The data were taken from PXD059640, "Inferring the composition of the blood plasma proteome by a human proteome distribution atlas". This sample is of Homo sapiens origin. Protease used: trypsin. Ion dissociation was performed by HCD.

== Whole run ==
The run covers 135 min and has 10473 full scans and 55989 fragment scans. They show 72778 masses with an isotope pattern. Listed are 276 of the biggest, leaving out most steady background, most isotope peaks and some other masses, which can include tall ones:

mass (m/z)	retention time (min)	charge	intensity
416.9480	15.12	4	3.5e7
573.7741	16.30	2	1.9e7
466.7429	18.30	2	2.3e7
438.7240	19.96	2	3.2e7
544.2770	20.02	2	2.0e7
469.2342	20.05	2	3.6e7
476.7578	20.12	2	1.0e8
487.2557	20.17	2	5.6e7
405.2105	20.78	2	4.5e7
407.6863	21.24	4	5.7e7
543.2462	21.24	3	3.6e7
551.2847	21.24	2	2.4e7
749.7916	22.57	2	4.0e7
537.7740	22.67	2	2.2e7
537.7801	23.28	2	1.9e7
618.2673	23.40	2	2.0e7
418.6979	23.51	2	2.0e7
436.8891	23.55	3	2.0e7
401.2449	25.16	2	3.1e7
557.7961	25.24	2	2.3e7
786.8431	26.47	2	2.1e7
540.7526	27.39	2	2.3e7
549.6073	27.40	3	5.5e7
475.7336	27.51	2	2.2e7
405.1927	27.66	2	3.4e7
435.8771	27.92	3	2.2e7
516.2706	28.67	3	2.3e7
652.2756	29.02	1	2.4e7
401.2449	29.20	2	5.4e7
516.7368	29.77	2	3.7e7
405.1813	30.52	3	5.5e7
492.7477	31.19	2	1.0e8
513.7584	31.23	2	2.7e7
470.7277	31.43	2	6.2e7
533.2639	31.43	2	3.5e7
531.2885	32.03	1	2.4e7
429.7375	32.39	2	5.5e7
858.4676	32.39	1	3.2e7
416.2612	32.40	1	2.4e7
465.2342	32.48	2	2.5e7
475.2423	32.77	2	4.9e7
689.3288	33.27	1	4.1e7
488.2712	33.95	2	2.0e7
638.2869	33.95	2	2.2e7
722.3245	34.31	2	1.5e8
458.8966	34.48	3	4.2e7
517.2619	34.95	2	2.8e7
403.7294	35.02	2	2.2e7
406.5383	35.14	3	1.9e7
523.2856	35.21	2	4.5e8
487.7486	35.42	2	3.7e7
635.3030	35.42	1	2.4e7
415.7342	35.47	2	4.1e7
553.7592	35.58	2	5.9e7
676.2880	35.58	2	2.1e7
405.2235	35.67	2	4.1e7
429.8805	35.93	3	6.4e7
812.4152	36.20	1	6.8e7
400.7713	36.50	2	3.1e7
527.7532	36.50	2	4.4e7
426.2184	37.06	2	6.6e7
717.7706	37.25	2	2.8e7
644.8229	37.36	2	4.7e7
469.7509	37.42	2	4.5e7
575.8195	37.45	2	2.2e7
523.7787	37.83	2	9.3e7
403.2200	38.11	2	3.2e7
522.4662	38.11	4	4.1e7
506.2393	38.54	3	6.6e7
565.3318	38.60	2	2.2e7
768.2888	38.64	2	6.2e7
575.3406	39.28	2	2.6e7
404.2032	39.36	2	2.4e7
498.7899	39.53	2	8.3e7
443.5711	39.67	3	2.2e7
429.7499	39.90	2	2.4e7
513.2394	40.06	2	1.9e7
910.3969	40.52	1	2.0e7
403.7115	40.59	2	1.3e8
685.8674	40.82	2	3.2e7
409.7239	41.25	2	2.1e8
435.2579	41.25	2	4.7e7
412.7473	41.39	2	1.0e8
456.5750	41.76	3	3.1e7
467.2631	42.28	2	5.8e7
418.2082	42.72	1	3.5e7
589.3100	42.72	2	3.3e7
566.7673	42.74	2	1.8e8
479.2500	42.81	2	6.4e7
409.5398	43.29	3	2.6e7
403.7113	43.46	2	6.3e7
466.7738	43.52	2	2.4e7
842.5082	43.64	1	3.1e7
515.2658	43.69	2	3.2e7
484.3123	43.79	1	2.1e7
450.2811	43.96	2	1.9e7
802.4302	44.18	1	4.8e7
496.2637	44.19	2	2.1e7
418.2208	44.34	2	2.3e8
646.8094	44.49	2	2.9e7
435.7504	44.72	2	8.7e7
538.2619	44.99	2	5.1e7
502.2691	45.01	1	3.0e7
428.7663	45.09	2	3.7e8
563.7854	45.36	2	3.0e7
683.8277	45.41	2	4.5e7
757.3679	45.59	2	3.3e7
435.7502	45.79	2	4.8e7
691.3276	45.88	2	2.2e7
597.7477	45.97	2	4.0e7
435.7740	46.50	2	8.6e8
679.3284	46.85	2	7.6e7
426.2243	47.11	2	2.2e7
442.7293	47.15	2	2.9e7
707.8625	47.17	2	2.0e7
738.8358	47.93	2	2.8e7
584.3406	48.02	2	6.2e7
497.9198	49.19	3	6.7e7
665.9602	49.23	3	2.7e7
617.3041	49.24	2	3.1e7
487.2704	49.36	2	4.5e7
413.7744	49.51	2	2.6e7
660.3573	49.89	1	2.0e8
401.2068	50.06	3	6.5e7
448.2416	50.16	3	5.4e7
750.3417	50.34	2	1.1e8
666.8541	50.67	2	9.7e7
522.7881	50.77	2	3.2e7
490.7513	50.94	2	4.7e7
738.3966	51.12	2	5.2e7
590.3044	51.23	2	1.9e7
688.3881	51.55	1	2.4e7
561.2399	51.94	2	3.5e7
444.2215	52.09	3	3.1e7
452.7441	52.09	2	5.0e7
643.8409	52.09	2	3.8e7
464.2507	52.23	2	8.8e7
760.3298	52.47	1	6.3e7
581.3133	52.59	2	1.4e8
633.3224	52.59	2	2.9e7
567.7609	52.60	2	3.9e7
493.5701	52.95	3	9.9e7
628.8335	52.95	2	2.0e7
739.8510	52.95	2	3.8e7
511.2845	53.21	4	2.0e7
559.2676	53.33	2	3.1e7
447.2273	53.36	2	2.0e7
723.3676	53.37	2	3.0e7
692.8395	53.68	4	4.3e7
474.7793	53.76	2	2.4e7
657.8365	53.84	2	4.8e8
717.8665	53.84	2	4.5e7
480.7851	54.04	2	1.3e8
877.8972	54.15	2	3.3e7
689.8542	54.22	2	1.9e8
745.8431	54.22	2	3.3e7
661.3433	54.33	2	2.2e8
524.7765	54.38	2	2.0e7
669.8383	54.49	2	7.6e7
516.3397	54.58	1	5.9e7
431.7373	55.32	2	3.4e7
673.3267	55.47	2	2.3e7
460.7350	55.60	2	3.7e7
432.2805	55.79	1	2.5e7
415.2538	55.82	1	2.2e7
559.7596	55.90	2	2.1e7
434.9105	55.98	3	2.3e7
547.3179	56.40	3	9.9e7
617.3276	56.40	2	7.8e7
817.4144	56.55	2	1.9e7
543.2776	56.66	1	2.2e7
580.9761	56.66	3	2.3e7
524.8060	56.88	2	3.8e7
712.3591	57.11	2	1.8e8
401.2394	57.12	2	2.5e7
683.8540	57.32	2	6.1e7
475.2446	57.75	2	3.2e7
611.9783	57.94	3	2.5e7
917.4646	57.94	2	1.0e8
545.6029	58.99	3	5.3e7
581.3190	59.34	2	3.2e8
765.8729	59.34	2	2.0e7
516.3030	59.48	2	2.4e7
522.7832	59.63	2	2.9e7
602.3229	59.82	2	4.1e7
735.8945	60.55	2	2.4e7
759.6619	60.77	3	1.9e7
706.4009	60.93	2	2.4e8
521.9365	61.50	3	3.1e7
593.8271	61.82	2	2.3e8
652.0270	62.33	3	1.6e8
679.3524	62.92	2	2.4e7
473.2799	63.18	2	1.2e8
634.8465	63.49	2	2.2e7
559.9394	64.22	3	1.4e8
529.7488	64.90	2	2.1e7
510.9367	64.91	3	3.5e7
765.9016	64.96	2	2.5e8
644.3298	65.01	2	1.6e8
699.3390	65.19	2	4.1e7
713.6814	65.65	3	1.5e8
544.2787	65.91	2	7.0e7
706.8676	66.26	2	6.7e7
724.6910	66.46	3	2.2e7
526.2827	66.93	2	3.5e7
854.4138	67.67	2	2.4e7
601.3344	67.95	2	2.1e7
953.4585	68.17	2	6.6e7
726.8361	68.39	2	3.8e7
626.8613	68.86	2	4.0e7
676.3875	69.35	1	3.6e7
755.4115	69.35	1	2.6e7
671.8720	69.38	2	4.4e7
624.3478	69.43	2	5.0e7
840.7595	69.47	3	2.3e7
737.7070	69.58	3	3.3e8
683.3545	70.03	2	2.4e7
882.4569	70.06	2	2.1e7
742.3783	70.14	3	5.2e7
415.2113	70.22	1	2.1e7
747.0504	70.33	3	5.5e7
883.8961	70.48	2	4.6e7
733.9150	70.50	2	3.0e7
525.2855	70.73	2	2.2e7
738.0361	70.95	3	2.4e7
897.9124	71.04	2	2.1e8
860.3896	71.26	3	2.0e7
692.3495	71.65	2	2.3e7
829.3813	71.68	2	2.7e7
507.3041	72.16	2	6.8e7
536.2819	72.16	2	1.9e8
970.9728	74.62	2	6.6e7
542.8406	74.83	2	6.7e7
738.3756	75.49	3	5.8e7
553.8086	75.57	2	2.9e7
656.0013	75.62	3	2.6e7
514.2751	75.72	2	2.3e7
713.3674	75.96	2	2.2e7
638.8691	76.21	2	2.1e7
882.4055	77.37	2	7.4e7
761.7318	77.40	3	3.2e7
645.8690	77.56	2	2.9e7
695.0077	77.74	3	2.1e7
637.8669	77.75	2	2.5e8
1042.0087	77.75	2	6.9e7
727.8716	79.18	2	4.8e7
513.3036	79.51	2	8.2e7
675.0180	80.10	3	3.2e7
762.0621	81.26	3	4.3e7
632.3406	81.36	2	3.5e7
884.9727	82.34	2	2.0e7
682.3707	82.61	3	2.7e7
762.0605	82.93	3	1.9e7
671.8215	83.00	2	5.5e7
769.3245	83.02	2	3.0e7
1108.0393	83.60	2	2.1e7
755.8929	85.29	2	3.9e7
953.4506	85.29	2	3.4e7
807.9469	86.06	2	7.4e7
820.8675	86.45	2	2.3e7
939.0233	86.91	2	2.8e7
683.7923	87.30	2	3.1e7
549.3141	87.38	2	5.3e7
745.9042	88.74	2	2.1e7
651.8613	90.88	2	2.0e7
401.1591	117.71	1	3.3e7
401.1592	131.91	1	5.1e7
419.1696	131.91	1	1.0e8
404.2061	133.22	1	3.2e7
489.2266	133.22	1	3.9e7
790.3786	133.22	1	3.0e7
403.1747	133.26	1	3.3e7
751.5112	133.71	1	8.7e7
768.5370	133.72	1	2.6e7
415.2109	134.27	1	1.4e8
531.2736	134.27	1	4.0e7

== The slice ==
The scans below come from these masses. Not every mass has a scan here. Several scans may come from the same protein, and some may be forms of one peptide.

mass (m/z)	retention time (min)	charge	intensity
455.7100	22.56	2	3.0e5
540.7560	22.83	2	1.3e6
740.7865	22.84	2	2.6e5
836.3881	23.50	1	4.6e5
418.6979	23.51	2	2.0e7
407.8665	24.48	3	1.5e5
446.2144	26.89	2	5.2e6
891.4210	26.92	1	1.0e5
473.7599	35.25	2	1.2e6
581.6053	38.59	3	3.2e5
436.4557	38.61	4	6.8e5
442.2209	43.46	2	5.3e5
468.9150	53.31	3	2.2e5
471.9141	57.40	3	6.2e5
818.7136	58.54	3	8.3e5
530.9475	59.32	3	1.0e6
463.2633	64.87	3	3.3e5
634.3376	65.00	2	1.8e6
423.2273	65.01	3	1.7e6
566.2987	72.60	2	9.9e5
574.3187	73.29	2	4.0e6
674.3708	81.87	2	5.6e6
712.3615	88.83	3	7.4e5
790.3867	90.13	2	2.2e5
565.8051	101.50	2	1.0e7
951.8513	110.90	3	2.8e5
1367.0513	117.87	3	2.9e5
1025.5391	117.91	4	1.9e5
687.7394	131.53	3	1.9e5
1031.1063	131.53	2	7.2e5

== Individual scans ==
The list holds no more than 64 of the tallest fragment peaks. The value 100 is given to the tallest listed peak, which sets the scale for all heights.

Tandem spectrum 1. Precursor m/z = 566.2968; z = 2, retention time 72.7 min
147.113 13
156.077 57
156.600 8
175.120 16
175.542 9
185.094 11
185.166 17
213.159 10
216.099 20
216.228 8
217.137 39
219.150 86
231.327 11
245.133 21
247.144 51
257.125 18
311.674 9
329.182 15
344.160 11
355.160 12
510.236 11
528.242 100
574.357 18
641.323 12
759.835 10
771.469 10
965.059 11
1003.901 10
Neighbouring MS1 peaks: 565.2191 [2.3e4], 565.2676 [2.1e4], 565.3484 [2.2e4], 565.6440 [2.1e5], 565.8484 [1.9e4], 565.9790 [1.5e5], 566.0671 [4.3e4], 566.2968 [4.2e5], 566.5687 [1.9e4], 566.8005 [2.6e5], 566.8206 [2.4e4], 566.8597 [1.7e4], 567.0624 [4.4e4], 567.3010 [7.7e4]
Labelled peaks: 156.08: y1 | 185.09: int(PS) | 217.14: int(ML-CO) | 219.15: a2 | 245.13: int(ML) | 247.14: b2 | 257.13: y2 | 344.16: y3 | 510.24: y5-H2O | 528.24: y5 | 641.32: y6
Likeliest peptide: FVMLLPSSTH (99%)
Protein: F-box only protein 7 (FBXO7, Q9Y3I1)

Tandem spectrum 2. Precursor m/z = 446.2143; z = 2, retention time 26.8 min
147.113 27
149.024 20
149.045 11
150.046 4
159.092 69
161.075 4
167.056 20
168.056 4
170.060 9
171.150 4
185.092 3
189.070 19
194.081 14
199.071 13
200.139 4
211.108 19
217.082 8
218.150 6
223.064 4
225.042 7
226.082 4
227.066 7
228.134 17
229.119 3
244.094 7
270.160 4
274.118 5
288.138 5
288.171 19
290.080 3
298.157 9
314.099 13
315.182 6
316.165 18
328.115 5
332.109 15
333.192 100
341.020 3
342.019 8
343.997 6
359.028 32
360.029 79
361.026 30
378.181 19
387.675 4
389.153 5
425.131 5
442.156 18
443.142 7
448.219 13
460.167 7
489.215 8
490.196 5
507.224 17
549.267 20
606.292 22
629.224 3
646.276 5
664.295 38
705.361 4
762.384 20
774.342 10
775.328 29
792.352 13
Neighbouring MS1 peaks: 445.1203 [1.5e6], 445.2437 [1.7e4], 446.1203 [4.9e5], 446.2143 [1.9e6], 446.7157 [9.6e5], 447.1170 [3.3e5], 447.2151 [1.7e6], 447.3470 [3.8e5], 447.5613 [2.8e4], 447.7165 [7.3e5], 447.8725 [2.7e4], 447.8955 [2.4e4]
Labelled peaks: 147.11: y1 | 159.09: imm. W | 199.07: int(DT-H2O) | 200.14: a2 | 211.11: b2-NH3 | 217.08: int(DT) | 228.13: b2 | 244.09: int(QD) | 314.10: int(DTD-H2O) | 315.18: y2-H2O | 316.17: y2-NH3 | 332.11: int(DTD) | 333.19: y2 | 387.68: y6-H2O++ | 448.22: y3 | 460.17: int(QDTD) | 549.27: y4 | 664.30: y5 | 774.34: y6-H2O | 775.33: y6-NH3 | 792.35: y6
Likeliest peptide: VQDTDWK (99%)
Protein: F-box only protein 7 (FBXO7, Q9Y3I1)

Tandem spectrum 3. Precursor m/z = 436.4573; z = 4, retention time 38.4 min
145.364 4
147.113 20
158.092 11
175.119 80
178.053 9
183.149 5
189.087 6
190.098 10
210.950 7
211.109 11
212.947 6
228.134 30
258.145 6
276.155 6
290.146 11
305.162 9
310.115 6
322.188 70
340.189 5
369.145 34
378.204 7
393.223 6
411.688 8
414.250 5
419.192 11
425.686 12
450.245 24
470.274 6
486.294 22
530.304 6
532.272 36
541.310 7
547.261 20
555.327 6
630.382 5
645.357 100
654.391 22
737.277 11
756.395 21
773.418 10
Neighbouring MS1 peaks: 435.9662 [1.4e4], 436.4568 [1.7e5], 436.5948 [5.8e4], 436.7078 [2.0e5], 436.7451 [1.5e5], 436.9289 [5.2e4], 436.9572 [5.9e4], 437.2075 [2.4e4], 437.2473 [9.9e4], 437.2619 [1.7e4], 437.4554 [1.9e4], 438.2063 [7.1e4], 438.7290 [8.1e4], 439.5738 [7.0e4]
Labelled peaks: 158.09: y1-NH3 | 175.12: y1 | 189.09: b2 | 305.16: y2-NH3 | 322.19: y2 | 369.15: b7++ | 393.22: y3 | 425.69: b8++ | 450.25: y4 | 532.27: y10++ | 547.26: y5-NH3 | 737.28: b7
Likeliest peptide: TSHGHC(+57.02)GLLSENGAFR (99%)
Protein: Delta-aminolevulinic acid dehydratase (ALAD, P13716)

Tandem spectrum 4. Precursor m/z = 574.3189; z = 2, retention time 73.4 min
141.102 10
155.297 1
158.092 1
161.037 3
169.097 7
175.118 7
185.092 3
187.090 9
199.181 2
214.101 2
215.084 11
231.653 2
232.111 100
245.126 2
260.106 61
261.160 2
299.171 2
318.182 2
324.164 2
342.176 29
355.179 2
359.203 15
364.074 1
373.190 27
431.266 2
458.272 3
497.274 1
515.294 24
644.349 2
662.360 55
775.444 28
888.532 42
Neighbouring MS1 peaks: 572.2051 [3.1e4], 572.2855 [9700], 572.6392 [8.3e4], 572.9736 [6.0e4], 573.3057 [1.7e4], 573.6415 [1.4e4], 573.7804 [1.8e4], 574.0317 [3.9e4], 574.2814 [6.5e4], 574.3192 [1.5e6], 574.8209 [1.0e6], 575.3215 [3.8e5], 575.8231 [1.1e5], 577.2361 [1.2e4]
Labelled peaks: 158.09: y1-NH3 | 175.12: y1 | 185.09: int(PS) | 232.11: a2 | 245.13: y2-NH3 | 260.11: b2 | 261.16: int(IF) | 318.18: int(IFG) | 342.18: y3-NH3 | 355.18: b3-H2O | 359.20: y3 | 373.19: b3 | 431.27: int(LIFG) | 458.27: y4 | 515.29: y5 | 644.35: y6-H2O | 662.36: y6 | 775.44: y7 | 888.53: y8
Likeliest peptide: C(+57.02)VLIFGVPSR (99%)
Protein: Delta-aminolevulinic acid dehydratase (ALAD, P13716)

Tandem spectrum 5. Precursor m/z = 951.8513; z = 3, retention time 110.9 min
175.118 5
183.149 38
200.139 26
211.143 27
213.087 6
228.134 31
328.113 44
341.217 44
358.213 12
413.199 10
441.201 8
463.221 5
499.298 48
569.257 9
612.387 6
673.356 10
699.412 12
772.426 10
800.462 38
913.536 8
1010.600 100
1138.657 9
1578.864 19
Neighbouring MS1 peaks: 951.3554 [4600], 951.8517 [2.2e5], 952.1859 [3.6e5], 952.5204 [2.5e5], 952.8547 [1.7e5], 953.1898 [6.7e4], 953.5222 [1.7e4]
Labelled peaks: 175.12: y1 | 183.15: int(PI-CO) | 200.14: a2 | 211.14: int(PI) | 213.09: int(PD) | 228.13: b2 | 328.11: int(PDD) | 341.22: b3 | 358.21: int(PIF) | 463.22: int(FVTD) | 499.30: y5 | 569.26: int(PDDIQ) | 612.39: y6 | 673.36: int(PIFVTD) | 699.41: y7 | 800.46: y8 | 913.54: y9 | 1010.60: y10 | 1138.66: y11 | 1578.86: y15
Likeliest peptide: NLIYPIFVTDVPDDIQPITSLPGVAR (90%)
Protein: Delta-aminolevulinic acid dehydratase (ALAD, P13716)

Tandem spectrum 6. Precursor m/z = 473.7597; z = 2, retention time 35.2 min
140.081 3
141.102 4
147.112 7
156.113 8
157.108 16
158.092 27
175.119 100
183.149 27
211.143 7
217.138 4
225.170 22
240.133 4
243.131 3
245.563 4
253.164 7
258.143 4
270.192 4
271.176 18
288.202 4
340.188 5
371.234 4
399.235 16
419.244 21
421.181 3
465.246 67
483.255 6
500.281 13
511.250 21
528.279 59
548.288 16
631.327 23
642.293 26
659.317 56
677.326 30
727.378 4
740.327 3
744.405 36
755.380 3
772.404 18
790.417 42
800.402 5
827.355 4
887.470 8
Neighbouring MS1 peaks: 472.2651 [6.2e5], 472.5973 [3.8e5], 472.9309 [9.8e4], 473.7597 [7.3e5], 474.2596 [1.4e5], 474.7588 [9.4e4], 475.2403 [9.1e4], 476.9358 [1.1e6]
Labelled peaks: 157.11: y1-H2O | 158.09: y1-NH3 | 175.12: y1 | 253.16: b2-NH3 | 270.19: b2 | 271.18: y2-NH3 | 288.20: y2 | 371.23: a3 | 399.24: b3 | 419.24: y3 | 465.25: precursor-NH3++ | 500.28: a4 | 511.25: b4-NH3 | 528.28: b4 | 548.29: y4 | 631.33: a5 | 642.29: b5-NH3 | 659.32: b5 | 677.33: y5 | 744.41: a6 | 755.38: b6-NH3 | 772.40: b6 | 790.42: y6
Likeliest peptide: RLEEMLR (99%)
Protein: Delta-aminolevulinic acid dehydratase (ALAD, P13716)

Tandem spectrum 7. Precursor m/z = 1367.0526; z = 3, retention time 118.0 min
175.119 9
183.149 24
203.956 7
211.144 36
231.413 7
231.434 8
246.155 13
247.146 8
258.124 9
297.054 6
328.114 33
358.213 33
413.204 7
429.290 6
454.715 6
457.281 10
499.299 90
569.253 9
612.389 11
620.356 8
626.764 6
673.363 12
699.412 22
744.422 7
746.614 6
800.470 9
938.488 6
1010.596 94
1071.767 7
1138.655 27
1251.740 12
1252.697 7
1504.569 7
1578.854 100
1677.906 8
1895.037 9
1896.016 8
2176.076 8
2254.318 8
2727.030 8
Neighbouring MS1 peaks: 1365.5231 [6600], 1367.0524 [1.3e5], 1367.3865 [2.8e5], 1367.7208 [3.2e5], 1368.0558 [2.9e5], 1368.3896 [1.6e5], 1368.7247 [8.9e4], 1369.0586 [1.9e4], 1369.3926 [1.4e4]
Relative to scan 5, the neutral mass is about 1245.60 Da heavier. Recurring here: that scan's y1, y5, y6, y7, y8, y10, y11 and y15.
Labelled peaks: 175.12: y1 | 183.15: int(PI-CO) | 211.14: int(PI) | 246.16: y2 | 247.15: int(FV) | 258.12: b2 | 328.11: int(PDD) | 358.21: int(PIF) | 413.20: int(TDVP) | 457.28: y9++ | 499.30: y5 | 569.25: int(PDDIQ) | 612.39: y6 | 699.41: y7 | 800.47: y8 | 938.49: y18-H2O++ | 1010.60: y10 | 1138.66: y11 | 1251.74: y12 | 1578.85: y15 | 1677.91: y16
Likeliest peptide: AWQTATTTLNASNLIYPIFVTDVPDDIQPITSLPGVAR (90%)
Protein: Delta-aminolevulinic acid dehydratase (ALAD, P13716)

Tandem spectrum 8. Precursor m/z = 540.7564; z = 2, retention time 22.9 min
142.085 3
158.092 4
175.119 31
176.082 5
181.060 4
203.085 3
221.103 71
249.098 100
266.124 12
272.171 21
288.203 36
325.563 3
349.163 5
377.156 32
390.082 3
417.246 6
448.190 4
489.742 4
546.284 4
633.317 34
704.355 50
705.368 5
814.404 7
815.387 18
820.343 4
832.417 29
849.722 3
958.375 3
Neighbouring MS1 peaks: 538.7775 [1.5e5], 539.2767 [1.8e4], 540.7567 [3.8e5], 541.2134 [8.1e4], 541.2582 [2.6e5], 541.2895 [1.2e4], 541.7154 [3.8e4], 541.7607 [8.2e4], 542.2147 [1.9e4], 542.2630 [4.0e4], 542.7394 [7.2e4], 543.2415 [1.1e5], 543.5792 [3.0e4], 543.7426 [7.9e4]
Labelled peaks: 158.09: y1-NH3 | 175.12: y1 | 221.10: a2 | 249.10: b2 | 266.12: int(HQ) | 288.20: y2 | 349.16: a3 | 377.16: b3 | 417.25: y3 | 448.19: b4 | 546.28: y4 | 633.32: y5 | 704.36: y6 | 814.40: y7-H2O | 815.39: y7-NH3 | 832.42: y7
Likeliest peptide: (-17.03)-QHQASEEIR (99%)
Protein: Spectrin beta chain, erythrocytic (SPTB, P11277)

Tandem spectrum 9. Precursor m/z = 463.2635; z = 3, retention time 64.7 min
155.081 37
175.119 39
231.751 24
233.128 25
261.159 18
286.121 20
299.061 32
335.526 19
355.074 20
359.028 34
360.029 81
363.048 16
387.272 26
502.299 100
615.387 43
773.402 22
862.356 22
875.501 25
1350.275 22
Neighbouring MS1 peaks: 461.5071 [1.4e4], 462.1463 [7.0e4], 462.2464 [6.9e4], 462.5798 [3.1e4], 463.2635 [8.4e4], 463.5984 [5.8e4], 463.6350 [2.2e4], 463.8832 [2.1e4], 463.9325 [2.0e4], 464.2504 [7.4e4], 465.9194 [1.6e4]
Labelled peaks: 155.08: int(PG) | 175.12: y1 | 286.12: int(PGM) | 387.27: y3 | 502.30: y4 | 615.39: y5 | 773.40: b7 | 875.50: y7
Likeliest peptide: VKPGMPYLDIVR (90%)
Protein: Delta-aminolevulinic acid dehydratase (ALAD, P13716)

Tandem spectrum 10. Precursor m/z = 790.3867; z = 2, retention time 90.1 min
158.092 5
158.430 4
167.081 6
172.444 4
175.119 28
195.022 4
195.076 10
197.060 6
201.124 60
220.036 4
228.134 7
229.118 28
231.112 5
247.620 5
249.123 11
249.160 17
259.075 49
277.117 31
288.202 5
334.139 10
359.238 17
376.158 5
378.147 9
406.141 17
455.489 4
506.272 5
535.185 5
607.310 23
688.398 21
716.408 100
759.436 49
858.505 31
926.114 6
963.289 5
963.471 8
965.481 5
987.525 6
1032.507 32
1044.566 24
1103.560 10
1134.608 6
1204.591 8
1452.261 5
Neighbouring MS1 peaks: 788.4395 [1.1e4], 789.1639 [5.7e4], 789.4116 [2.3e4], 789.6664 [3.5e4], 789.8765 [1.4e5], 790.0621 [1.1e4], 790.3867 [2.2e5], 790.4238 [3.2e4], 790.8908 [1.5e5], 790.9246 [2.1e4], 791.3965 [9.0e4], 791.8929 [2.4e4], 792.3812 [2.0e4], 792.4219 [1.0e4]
Labelled peaks: 158.09: y1-NH3 | 175.12: y1 | 201.12: a2 | 229.12: b2 | 231.11: int(FT-H2O) | 249.12: int(FT) | 376.16: y2-NH3 | 506.27: y3 | 716.41: y5 | 1032.51: y8 | 1204.59: y10
Likeliest peptide: DLFTASNDPLLW(+31.99)R (90%)
Protein: F-box only protein 7 (FBXO7, Q9Y3I1)
Another precursor seems to contribute: QMFEGEVASLEALR/2 at m/z 790.39, with 288.20: y2 | 359.24: y3 | 688.40: y6 | 759.44: y7 | 858.51: y8 | 1044.57: y10

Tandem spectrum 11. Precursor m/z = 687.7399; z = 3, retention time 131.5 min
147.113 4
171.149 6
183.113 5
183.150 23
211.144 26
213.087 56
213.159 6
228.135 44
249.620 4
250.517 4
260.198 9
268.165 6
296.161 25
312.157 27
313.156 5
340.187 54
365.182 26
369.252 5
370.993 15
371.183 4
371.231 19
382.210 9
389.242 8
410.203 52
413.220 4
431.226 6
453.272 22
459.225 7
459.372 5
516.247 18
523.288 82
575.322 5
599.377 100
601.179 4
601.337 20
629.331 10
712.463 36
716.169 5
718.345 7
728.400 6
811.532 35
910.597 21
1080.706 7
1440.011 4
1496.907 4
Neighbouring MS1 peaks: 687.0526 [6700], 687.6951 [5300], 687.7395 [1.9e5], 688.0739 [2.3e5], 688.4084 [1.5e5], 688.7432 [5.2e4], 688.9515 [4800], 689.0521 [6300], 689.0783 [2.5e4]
Labelled peaks: 147.11: y1 | 183.15: int(LP-CO) | 211.14: int(LP) | 213.09: int(PD) | 213.16: int(LV) | 228.14: int(LN) | 260.20: y2 | 268.17: a3 | 296.16: b3 | 312.16: int(PDV) | 340.19: int(PLE) | 369.25: int(GLVV) | 371.23: y3-H2O | 382.21: a4 | 389.24: y3 | 410.20: b4 | 453.27: int(LPLE) | 459.23: int(PDVF) | 516.25: int(PDVFG) | 523.29: b5 | 599.38: y5 | 629.33: int(PDVFGL) | 712.46: y6 | 718.35: b7-NH3 | 811.53: y7 | 910.60: y8 | 1080.71: y10
Likeliest peptide: (-17.03)-QALNLPDVFGLVVLPLELK (99%)
Protein: F-box only protein 7 (FBXO7, Q9Y3I1)

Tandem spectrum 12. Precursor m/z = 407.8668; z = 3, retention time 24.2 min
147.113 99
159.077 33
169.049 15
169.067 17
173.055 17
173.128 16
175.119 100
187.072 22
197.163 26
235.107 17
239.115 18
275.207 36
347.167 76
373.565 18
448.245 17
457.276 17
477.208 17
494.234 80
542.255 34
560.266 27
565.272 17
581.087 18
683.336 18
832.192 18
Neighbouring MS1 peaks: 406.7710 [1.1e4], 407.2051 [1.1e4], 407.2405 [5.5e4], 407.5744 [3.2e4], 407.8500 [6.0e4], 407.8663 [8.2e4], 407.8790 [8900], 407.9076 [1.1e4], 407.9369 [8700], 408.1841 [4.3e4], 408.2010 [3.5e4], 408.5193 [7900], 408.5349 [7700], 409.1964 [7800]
Labelled peaks: 159.08: a2 | 173.06: int(GD) | 175.12: y1 | 187.07: b2 | 347.17: y3 | 477.21: y4-NH3 | 494.23: y4 | 542.26: b6-H2O | 560.27: b6 | 565.27: y5
Likeliest peptide: DAAKSSPAFGDR (99%)
Protein: Delta-aminolevulinic acid dehydratase (ALAD, P13716)

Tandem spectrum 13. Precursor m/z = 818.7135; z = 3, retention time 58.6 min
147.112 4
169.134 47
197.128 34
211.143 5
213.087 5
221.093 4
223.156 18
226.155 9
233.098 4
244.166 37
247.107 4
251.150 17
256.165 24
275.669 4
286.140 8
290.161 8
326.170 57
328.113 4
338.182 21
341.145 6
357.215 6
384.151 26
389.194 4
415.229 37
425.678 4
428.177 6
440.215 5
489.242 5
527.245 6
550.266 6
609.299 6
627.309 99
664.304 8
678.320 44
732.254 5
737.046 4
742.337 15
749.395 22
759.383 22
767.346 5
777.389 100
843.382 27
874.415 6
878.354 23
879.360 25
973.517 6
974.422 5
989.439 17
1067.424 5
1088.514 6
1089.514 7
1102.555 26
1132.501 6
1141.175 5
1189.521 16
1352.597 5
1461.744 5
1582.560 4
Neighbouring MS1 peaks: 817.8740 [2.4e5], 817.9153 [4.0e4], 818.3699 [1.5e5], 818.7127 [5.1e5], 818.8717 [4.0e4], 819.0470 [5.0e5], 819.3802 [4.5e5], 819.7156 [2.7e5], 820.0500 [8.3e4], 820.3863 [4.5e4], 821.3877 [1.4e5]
Labelled peaks: 147.11: y1 | 169.13: int(VP-CO) | 197.13: int(VP) | 213.09: int(PD) | 221.09: int(YG) | 223.16: a2 | 226.16: y2-H2O | 233.10: int(TM) | 244.17: y2 | 251.15: b2 | 326.17: int(PVE) | 328.11: int(DPD) | 338.18: b3 | 341.15: int(PDQ) | 384.15: int(PDGN) | 389.19: b7++ | 415.23: y4 | 428.18: int(SPDQ) | 440.22: int(PDQV) | 550.27: b5 | 609.30: y6-H2O | 627.31: y6 | 678.32: b6 | 742.34: y7 | 749.40: a7 | 759.38: b7-H2O | 777.39: b7 | 843.38: y8 | 973.52: b9 | 974.42: y9 | 1102.56: b10 | 1132.50: y11 | 1189.52: y12
Likeliest peptide: HISPDQVPVEYGGTMTDPDGNPK (99%)
Protein: SEC14-like protein 2 (SEC14L2, O76054)

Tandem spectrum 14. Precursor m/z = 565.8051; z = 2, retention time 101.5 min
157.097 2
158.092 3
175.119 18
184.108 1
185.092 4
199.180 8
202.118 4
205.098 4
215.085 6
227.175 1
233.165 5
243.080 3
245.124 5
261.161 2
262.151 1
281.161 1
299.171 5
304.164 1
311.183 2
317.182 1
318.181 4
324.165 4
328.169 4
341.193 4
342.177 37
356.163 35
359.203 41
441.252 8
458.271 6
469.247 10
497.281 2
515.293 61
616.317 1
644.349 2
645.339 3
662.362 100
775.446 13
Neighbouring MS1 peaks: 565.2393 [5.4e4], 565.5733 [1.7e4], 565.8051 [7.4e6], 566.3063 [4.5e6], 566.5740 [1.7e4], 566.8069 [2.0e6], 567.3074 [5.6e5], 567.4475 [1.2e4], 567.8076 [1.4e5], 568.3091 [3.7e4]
Relative to scan 4, the neutral mass is about 17.03 Da lighter. Recurring here: that scan's y1, y3, y4, y5, y6 and y7. Shifted by that mass: that scan's b2 to 243.08, b3 to 356.16.
Labelled peaks: 157.10: int(GV) | 158.09: y1-NH3 | 175.12: y1 | 185.09: int(PS) | 199.18: int(LI-CO) | 205.10: int(FG) | 215.09: a2 | 227.18: int(LI) | 233.17: int(IF-CO) | 243.08: b2 | 245.12: y2-NH3 | 261.16: int(IF) | 262.15: y2 | 304.16: int(FGV) | 318.18: int(IFG) | 328.17: a3 | 341.19: y3-H2O | 342.18: y3-NH3 | 356.16: b3 | 359.20: y3 | 441.25: a4 | 458.27: y4 | 469.25: b4 | 497.28: y5-H2O | 515.29: y5 | 616.32: b5 | 644.35: y6-H2O | 645.34: y6-NH3 | 662.36: y6 | 775.45: y7
Likeliest peptide: C(+39.99)VLIFGVPSR (75%)
Protein: Delta-aminolevulinic acid dehydratase (ALAD, P13716), if the peptide is right

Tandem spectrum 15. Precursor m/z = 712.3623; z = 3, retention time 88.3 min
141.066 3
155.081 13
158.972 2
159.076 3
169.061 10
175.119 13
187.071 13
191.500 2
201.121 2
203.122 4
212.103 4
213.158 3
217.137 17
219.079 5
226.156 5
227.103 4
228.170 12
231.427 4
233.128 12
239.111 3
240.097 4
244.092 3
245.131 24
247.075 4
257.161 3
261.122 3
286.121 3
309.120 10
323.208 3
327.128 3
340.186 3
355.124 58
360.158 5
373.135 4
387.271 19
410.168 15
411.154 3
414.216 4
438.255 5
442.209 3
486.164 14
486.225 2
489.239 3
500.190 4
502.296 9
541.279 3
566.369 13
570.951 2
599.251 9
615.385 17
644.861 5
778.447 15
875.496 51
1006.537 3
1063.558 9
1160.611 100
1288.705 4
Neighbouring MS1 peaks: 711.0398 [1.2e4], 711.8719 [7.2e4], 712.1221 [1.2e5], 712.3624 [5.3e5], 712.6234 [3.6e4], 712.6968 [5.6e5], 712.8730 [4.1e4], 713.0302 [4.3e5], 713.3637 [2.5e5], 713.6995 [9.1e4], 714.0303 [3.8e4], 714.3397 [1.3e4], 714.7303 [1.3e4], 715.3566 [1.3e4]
Relative to scan 9, the neutral mass is about 747.30 Da heavier. The peaks in common include scan 9's y1, y3, y4, y5 and y7.
Labelled peaks: 155.08: int(PG) | 159.08: a2 | 169.06: b2-H2O | 175.12: y1 | 187.07: b2 | 213.16: int(IV) | 217.14: int(ML-CO) | 219.08: int(DM-CO) | 226.16: int(KP) | 228.17: int(VK) | 233.13: int(PY-CO) | 240.10: b3-H2O | 244.09: int(GAD) | 245.13: int(ML) | 247.08: int(DM) | 257.16: y2-NH3 | 261.12: int(PY) | 286.12: int(PGM) | 355.12: b4-H2O | 360.16: int(DML) | 373.14: b4 | 387.27: y3 | 414.22: int(KPGM) | 438.26: y7++ | 486.16: b5-H2O | 502.30: y4 | 599.25: b6-H2O | 615.39: y5 | 644.86: y11++ | 778.45: y6 | 875.50: y7 | 1006.54: y8 | 1063.56: y9 | 1160.61: y10 | 1288.71: y11
Likeliest peptide: EGADMLMVKPGMPYLDIVR (99%)
Protein: Delta-aminolevulinic acid dehydratase (ALAD, P13716)

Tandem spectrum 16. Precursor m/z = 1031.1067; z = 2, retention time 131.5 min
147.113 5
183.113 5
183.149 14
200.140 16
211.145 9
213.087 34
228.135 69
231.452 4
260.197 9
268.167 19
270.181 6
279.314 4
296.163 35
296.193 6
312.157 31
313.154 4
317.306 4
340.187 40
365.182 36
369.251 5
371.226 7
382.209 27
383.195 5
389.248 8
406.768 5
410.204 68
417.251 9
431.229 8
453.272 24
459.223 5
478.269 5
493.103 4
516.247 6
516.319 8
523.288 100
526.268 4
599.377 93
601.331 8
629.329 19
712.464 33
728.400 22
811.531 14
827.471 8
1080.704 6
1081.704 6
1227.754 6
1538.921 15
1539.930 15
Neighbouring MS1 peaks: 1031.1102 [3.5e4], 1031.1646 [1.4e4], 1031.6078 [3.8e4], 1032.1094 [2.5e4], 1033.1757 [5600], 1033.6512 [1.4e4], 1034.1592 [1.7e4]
The same neutral mass as scan 11, in a different charge state and at about the same time. The peaks in common include scan 11's b4, b5, y1, y2, y5, y6, y7 and y10.
Labelled peaks: 147.11: y1 | 183.15: int(LP-CO) | 200.14: int(LN-CO) | 211.15: int(LP) | 213.09: int(PD) | 228.14: int(LN) | 260.20: y2 | 268.17: a3 | 270.18: int(GLV) | 296.16: b3 | 312.16: int(PDV) | 340.19: int(PLE) | 369.25: int(GLVV) | 371.23: y3-H2O | 382.21: a4 | 410.20: b4 | 417.25: int(VFGL) | 453.27: int(LPLE) | 459.22: int(PDVF) | 516.25: int(PDVFG) | 523.29: b5 | 599.38: y5 | 629.33: int(PDVFGL) | 712.46: y6 | 811.53: y7 | 1080.70: y10 | 1081.70: y10 iso1 | 1538.92: y14 | 1539.93: y14 iso1
Likeliest peptide: (-17.03)-QALNLPDVFGLVVLPLELK (99%)
Protein: F-box only protein 7 (FBXO7, Q9Y3I1)

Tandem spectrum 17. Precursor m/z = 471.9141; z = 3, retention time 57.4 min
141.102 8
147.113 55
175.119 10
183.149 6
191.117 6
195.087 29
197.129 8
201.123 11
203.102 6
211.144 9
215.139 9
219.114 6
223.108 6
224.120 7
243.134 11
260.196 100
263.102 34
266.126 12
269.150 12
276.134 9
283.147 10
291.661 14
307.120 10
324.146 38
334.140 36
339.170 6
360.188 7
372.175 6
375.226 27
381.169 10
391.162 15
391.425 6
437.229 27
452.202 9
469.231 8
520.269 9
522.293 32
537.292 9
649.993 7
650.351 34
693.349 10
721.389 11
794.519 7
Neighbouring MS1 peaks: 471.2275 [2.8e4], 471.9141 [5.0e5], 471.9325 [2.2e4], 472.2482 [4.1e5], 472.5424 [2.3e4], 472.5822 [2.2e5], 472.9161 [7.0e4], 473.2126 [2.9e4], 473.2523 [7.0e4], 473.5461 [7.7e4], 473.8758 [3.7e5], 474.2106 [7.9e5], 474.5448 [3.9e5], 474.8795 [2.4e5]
Labelled peaks: 147.11: y1 | 191.12: int(AF-CO) | 195.09: int(HG) | 219.11: int(AF) | 260.20: y2 | 263.10: int(FD) | 266.13: int(HGA) | 276.13: int(GAF) | 283.15: b5++ | 324.15: int(WH) | 334.14: int(AFD) | 375.23: y3 | 381.17: int(WHG) | 391.16: int(GAFD) | 437.23: b3 | 452.20: int(WHGA) | 522.29: y4 | 650.35: y6 | 693.35: b6 | 721.39: y7
Likeliest peptide: LWHGAQAGAFDLK (99%)
Protein: Delta-aminolevulinic acid dehydratase (ALAD, P13716)

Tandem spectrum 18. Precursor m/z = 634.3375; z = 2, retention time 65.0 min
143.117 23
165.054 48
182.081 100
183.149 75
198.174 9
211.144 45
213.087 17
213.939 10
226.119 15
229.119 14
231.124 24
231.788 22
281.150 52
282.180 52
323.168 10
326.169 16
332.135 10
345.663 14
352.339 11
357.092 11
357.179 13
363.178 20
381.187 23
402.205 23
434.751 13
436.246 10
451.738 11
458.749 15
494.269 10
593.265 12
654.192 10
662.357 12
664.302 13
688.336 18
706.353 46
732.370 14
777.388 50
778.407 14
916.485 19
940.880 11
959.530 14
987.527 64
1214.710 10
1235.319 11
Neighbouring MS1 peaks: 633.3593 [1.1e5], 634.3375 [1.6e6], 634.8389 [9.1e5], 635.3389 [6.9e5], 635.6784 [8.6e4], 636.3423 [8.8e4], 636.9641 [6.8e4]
Labelled peaks: 182.08: y1 | 183.15: int(LP-CO) | 211.14: int(LP) | 213.09: int(PD) | 226.12: b2-H2O | 229.12: int(DL) | 281.15: y2 | 282.18: int(PLA) | 326.17: int(PDL) | 363.18: b3-H2O | 381.19: b3 | 402.21: b7++ | 458.75: b8++ | 494.27: b9++ | 593.27: b5 | 688.34: b6-H2O | 706.35: b6 | 916.49: b8 | 959.53: a9 | 987.53: b9
Likeliest peptide: DKHPDLPLAVY (99%)
Protein: Delta-aminolevulinic acid dehydratase (ALAD, P13716)

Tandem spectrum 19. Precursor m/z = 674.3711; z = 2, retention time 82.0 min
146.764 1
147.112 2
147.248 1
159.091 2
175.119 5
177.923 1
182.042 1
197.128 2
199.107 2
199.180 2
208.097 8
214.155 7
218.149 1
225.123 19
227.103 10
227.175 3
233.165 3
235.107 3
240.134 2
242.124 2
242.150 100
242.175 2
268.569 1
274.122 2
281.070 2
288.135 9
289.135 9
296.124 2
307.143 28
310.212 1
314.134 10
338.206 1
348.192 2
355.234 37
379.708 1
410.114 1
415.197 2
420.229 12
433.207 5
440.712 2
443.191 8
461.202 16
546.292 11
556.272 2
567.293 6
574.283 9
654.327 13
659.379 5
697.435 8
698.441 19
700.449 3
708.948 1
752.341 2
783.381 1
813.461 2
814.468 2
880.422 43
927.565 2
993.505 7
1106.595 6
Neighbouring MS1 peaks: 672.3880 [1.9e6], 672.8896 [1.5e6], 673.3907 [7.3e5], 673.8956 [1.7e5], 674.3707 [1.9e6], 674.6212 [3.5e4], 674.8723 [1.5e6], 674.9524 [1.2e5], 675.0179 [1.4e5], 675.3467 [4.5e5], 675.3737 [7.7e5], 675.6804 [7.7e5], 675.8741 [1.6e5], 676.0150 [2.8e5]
Labelled peaks: 147.11: y1 | 199.11: int(PE-CO) | 199.18: int(LL-CO) | 214.16: a2 | 225.12: b2-NH3 | 227.10: int(PE) | 227.18: int(LL) | 235.11: int(SF) | 242.15: b2 | 274.12: int(IC(+57.02)) | 296.12: int(PES-H2O) | 307.14: y2 | 314.13: int(PES) | 338.21: b3-NH3 | 348.19: int(SFI) | 355.23: b3 | 420.23: y3 | 440.71: y7++ | 461.20: int(PESF) | 567.29: y4 | 574.28: int(PESFI) | 654.33: y5 | 880.42: y7 | 993.51: y8 | 1106.60: y9
Likeliest peptide: LQLLPESFIC(+57.02)K (99%)
Protein: F-box only protein 7 (FBXO7, Q9Y3I1)

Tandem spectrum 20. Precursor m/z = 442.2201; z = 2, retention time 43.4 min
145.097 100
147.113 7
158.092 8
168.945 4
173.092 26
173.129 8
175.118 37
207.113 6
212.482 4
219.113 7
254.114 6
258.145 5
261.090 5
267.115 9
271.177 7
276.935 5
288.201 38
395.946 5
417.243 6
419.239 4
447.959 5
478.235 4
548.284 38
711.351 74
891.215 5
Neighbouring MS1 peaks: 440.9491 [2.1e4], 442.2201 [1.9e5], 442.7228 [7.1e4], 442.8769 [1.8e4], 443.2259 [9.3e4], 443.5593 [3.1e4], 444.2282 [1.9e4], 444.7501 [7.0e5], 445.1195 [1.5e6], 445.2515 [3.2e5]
Labelled peaks: 145.10: a2 | 158.09: y1-NH3 | 173.09: b2 | 175.12: y1 | 261.09: int(ME) | 271.18: y2-NH3 | 288.20: y2 | 417.24: y3 | 548.28: y4 | 711.35: y5
Likeliest peptide: ATYMELR (99%)

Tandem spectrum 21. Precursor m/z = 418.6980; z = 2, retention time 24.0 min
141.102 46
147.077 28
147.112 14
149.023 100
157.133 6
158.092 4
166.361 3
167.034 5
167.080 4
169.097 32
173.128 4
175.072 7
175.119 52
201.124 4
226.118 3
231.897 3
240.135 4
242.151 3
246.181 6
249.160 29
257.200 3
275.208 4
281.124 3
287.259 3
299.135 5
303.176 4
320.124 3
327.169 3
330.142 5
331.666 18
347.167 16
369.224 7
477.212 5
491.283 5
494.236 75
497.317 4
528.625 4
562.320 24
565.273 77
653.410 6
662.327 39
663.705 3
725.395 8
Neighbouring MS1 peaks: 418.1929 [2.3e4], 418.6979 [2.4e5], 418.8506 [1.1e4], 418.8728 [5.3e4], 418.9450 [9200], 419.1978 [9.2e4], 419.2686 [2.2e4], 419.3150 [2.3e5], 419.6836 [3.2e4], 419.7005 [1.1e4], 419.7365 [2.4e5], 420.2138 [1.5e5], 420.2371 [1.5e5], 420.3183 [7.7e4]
Compared with scan 12, this peptide measures about 385.20 Da lighter. Shared peaks include that scan's y1, y3, y4 and y5. Moved by the same mass: scan 12's b6 to 175.07 (b2 here).
Labelled peaks: 141.10: int(PA-CO) | 147.08: a2 | 158.09: y1-NH3 | 169.10: int(PA) | 175.07: b2 | 175.12: y1 | 320.12: int(FGD) | 330.14: y3-NH3 | 331.67: y6++ | 347.17: y3 | 477.21: y4-NH3 | 494.24: y4 | 565.27: y5 | 662.33: y6
Likeliest peptide: SSPAFGDR (99%)
Protein: Delta-aminolevulinic acid dehydratase (ALAD, P13716)

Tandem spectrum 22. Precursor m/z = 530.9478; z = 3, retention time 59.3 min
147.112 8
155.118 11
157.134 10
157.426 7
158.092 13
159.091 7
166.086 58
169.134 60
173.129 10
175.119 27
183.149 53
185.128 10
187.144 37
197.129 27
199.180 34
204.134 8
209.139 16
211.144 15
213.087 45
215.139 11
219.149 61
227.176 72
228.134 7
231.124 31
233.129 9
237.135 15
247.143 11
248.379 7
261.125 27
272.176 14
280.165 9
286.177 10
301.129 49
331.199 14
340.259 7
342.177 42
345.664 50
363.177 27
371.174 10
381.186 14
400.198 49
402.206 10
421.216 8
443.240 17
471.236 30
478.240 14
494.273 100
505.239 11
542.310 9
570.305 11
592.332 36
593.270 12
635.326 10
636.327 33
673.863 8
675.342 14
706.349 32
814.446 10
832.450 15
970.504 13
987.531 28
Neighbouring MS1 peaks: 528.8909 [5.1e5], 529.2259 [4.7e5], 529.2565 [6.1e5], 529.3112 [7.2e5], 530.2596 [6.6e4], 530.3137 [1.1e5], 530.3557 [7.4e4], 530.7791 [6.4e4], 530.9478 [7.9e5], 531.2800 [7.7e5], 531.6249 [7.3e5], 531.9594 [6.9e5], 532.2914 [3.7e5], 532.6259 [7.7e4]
Relative to scan 18, this peptide measures about 323.16 Da heavier. Shared peaks include scan 18's b3, b5, b6, b7++, b9 and b9++. Shifted by that mass: that scan's y1 to 505.24 (y4 here).
Labelled peaks: 342.18: y3 | 363.18: b3-H2O | 381.19: b3 | 400.20: int(VYH) | 402.21: b7++ | 443.24: y8++ | 471.24: int(AVYH) | 478.24: b4 | 494.27: b9++ | 505.24: y4 | 593.27: b5 | 675.34: y6 | 706.35: b6 | 970.50: b9-NH3 | 987.53: b9
Likeliest peptide: DKHPDLPLAVYHVS (99%)
Protein: Delta-aminolevulinic acid dehydratase (ALAD, P13716)

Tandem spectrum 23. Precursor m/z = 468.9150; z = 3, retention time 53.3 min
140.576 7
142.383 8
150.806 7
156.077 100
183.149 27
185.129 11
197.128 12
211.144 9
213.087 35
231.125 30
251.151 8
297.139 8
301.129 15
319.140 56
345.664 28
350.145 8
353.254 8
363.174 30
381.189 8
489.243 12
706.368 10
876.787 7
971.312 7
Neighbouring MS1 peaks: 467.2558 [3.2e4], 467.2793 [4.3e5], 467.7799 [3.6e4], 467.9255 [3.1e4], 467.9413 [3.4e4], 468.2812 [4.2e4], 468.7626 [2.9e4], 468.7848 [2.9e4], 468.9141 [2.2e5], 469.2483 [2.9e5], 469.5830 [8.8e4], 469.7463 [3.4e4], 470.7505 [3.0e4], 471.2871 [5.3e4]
Relative to scan 22, the neutral mass is about 186.10 Da lighter. The peaks in common include scan 22's b3. Moved by the same mass: scan 22's y3 to 156.08 (y1 here), y4 to 319.14 (y2 here), y6 to 489.24 (y4 here).
Labelled peaks: 156.08: y1 | 183.15: int(LP-CO) | 185.13: int(LA) | 211.14: int(LP) | 213.09: int(PD) | 297.14: b5++ | 301.13: y2-H2O | 319.14: y2 | 350.15: int(HPD) | 363.17: b3-H2O | 381.19: b3 | 489.24: y4
Likeliest peptide: DKHPDLPLAVYH (90%)
Protein: Delta-aminolevulinic acid dehydratase (ALAD, P13716)

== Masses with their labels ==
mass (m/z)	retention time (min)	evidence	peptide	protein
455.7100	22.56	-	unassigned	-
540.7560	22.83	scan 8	(-17.03)-QHQASEEIR	SPTB
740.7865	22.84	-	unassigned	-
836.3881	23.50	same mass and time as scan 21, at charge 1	SSPAFGDR	ALAD
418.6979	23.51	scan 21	SSPAFGDR	ALAD
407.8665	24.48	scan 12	DAAKSSPAFGDR	ALAD
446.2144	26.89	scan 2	VQDTDWK	FBXO7
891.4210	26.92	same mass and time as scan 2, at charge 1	VQDTDWK	FBXO7
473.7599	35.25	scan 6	RLEEMLR	ALAD
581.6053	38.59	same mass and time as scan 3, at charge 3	TSHGHC(+57.02)GLLSENGAFR	ALAD
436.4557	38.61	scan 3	TSHGHC(+57.02)GLLSENGAFR	ALAD
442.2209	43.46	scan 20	ATYMELR	-
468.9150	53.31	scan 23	DKHPDLPLAVYH	ALAD
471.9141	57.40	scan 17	LWHGAQAGAFDLK	ALAD
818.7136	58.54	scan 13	HISPDQVPVEYGGTMTDPDGNPK	SEC14L2
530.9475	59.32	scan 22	DKHPDLPLAVYHVS	ALAD
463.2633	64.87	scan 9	VKPGMPYLDIVR	ALAD
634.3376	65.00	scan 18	DKHPDLPLAVY	ALAD
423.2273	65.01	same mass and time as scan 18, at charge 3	DKHPDLPLAVY	ALAD
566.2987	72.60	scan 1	FVMLLPSSTH	FBXO7
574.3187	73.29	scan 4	C(+57.02)VLIFGVPSR	ALAD
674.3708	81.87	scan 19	LQLLPESFIC(+57.02)K	FBXO7
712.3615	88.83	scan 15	EGADMLMVKPGMPYLDIVR	ALAD
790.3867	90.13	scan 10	DLFTASNDPLLW(+31.99)R	FBXO7
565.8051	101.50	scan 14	C(+39.99)VLIFGVPSR (uncertain)	ALAD, if the peptide is right
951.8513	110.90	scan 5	NLIYPIFVTDVPDDIQPITSLPGVAR	ALAD
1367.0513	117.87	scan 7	AWQTATTTLNASNLIYPIFVTDVPDDIQPITSLPGVAR	ALAD
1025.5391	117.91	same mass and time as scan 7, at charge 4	AWQTATTTLNASNLIYPIFVTDVPDDIQPITSLPGVAR	ALAD
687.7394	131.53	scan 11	(-17.03)-QALNLPDVFGLVVLPLELK	FBXO7
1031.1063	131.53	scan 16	(-17.03)-QALNLPDVFGLVVLPLELK	FBXO7

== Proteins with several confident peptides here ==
- Scans 1, 2, 10, 11, 16 and 19: 5 peptides of F-box only protein 7 (FBXO7, Q9Y3I1). These scans cover residues 277-287, 322-340, 361-373, 387-393 and 411-420 of its 522 residues.
- Scans 3, 4, 5, 6, 7, 9, 12, 15, 17, 18, 21, 22 and 23: 13 peptides of Delta-aminolevulinic acid dehydratase (ALAD, P13716). These scans cover residues 18-55, 60-66, 75-84, 127-142, 210-221, 244-262, 266-279 and 285-297 of its 330 residues. Scan 14 may belong here too.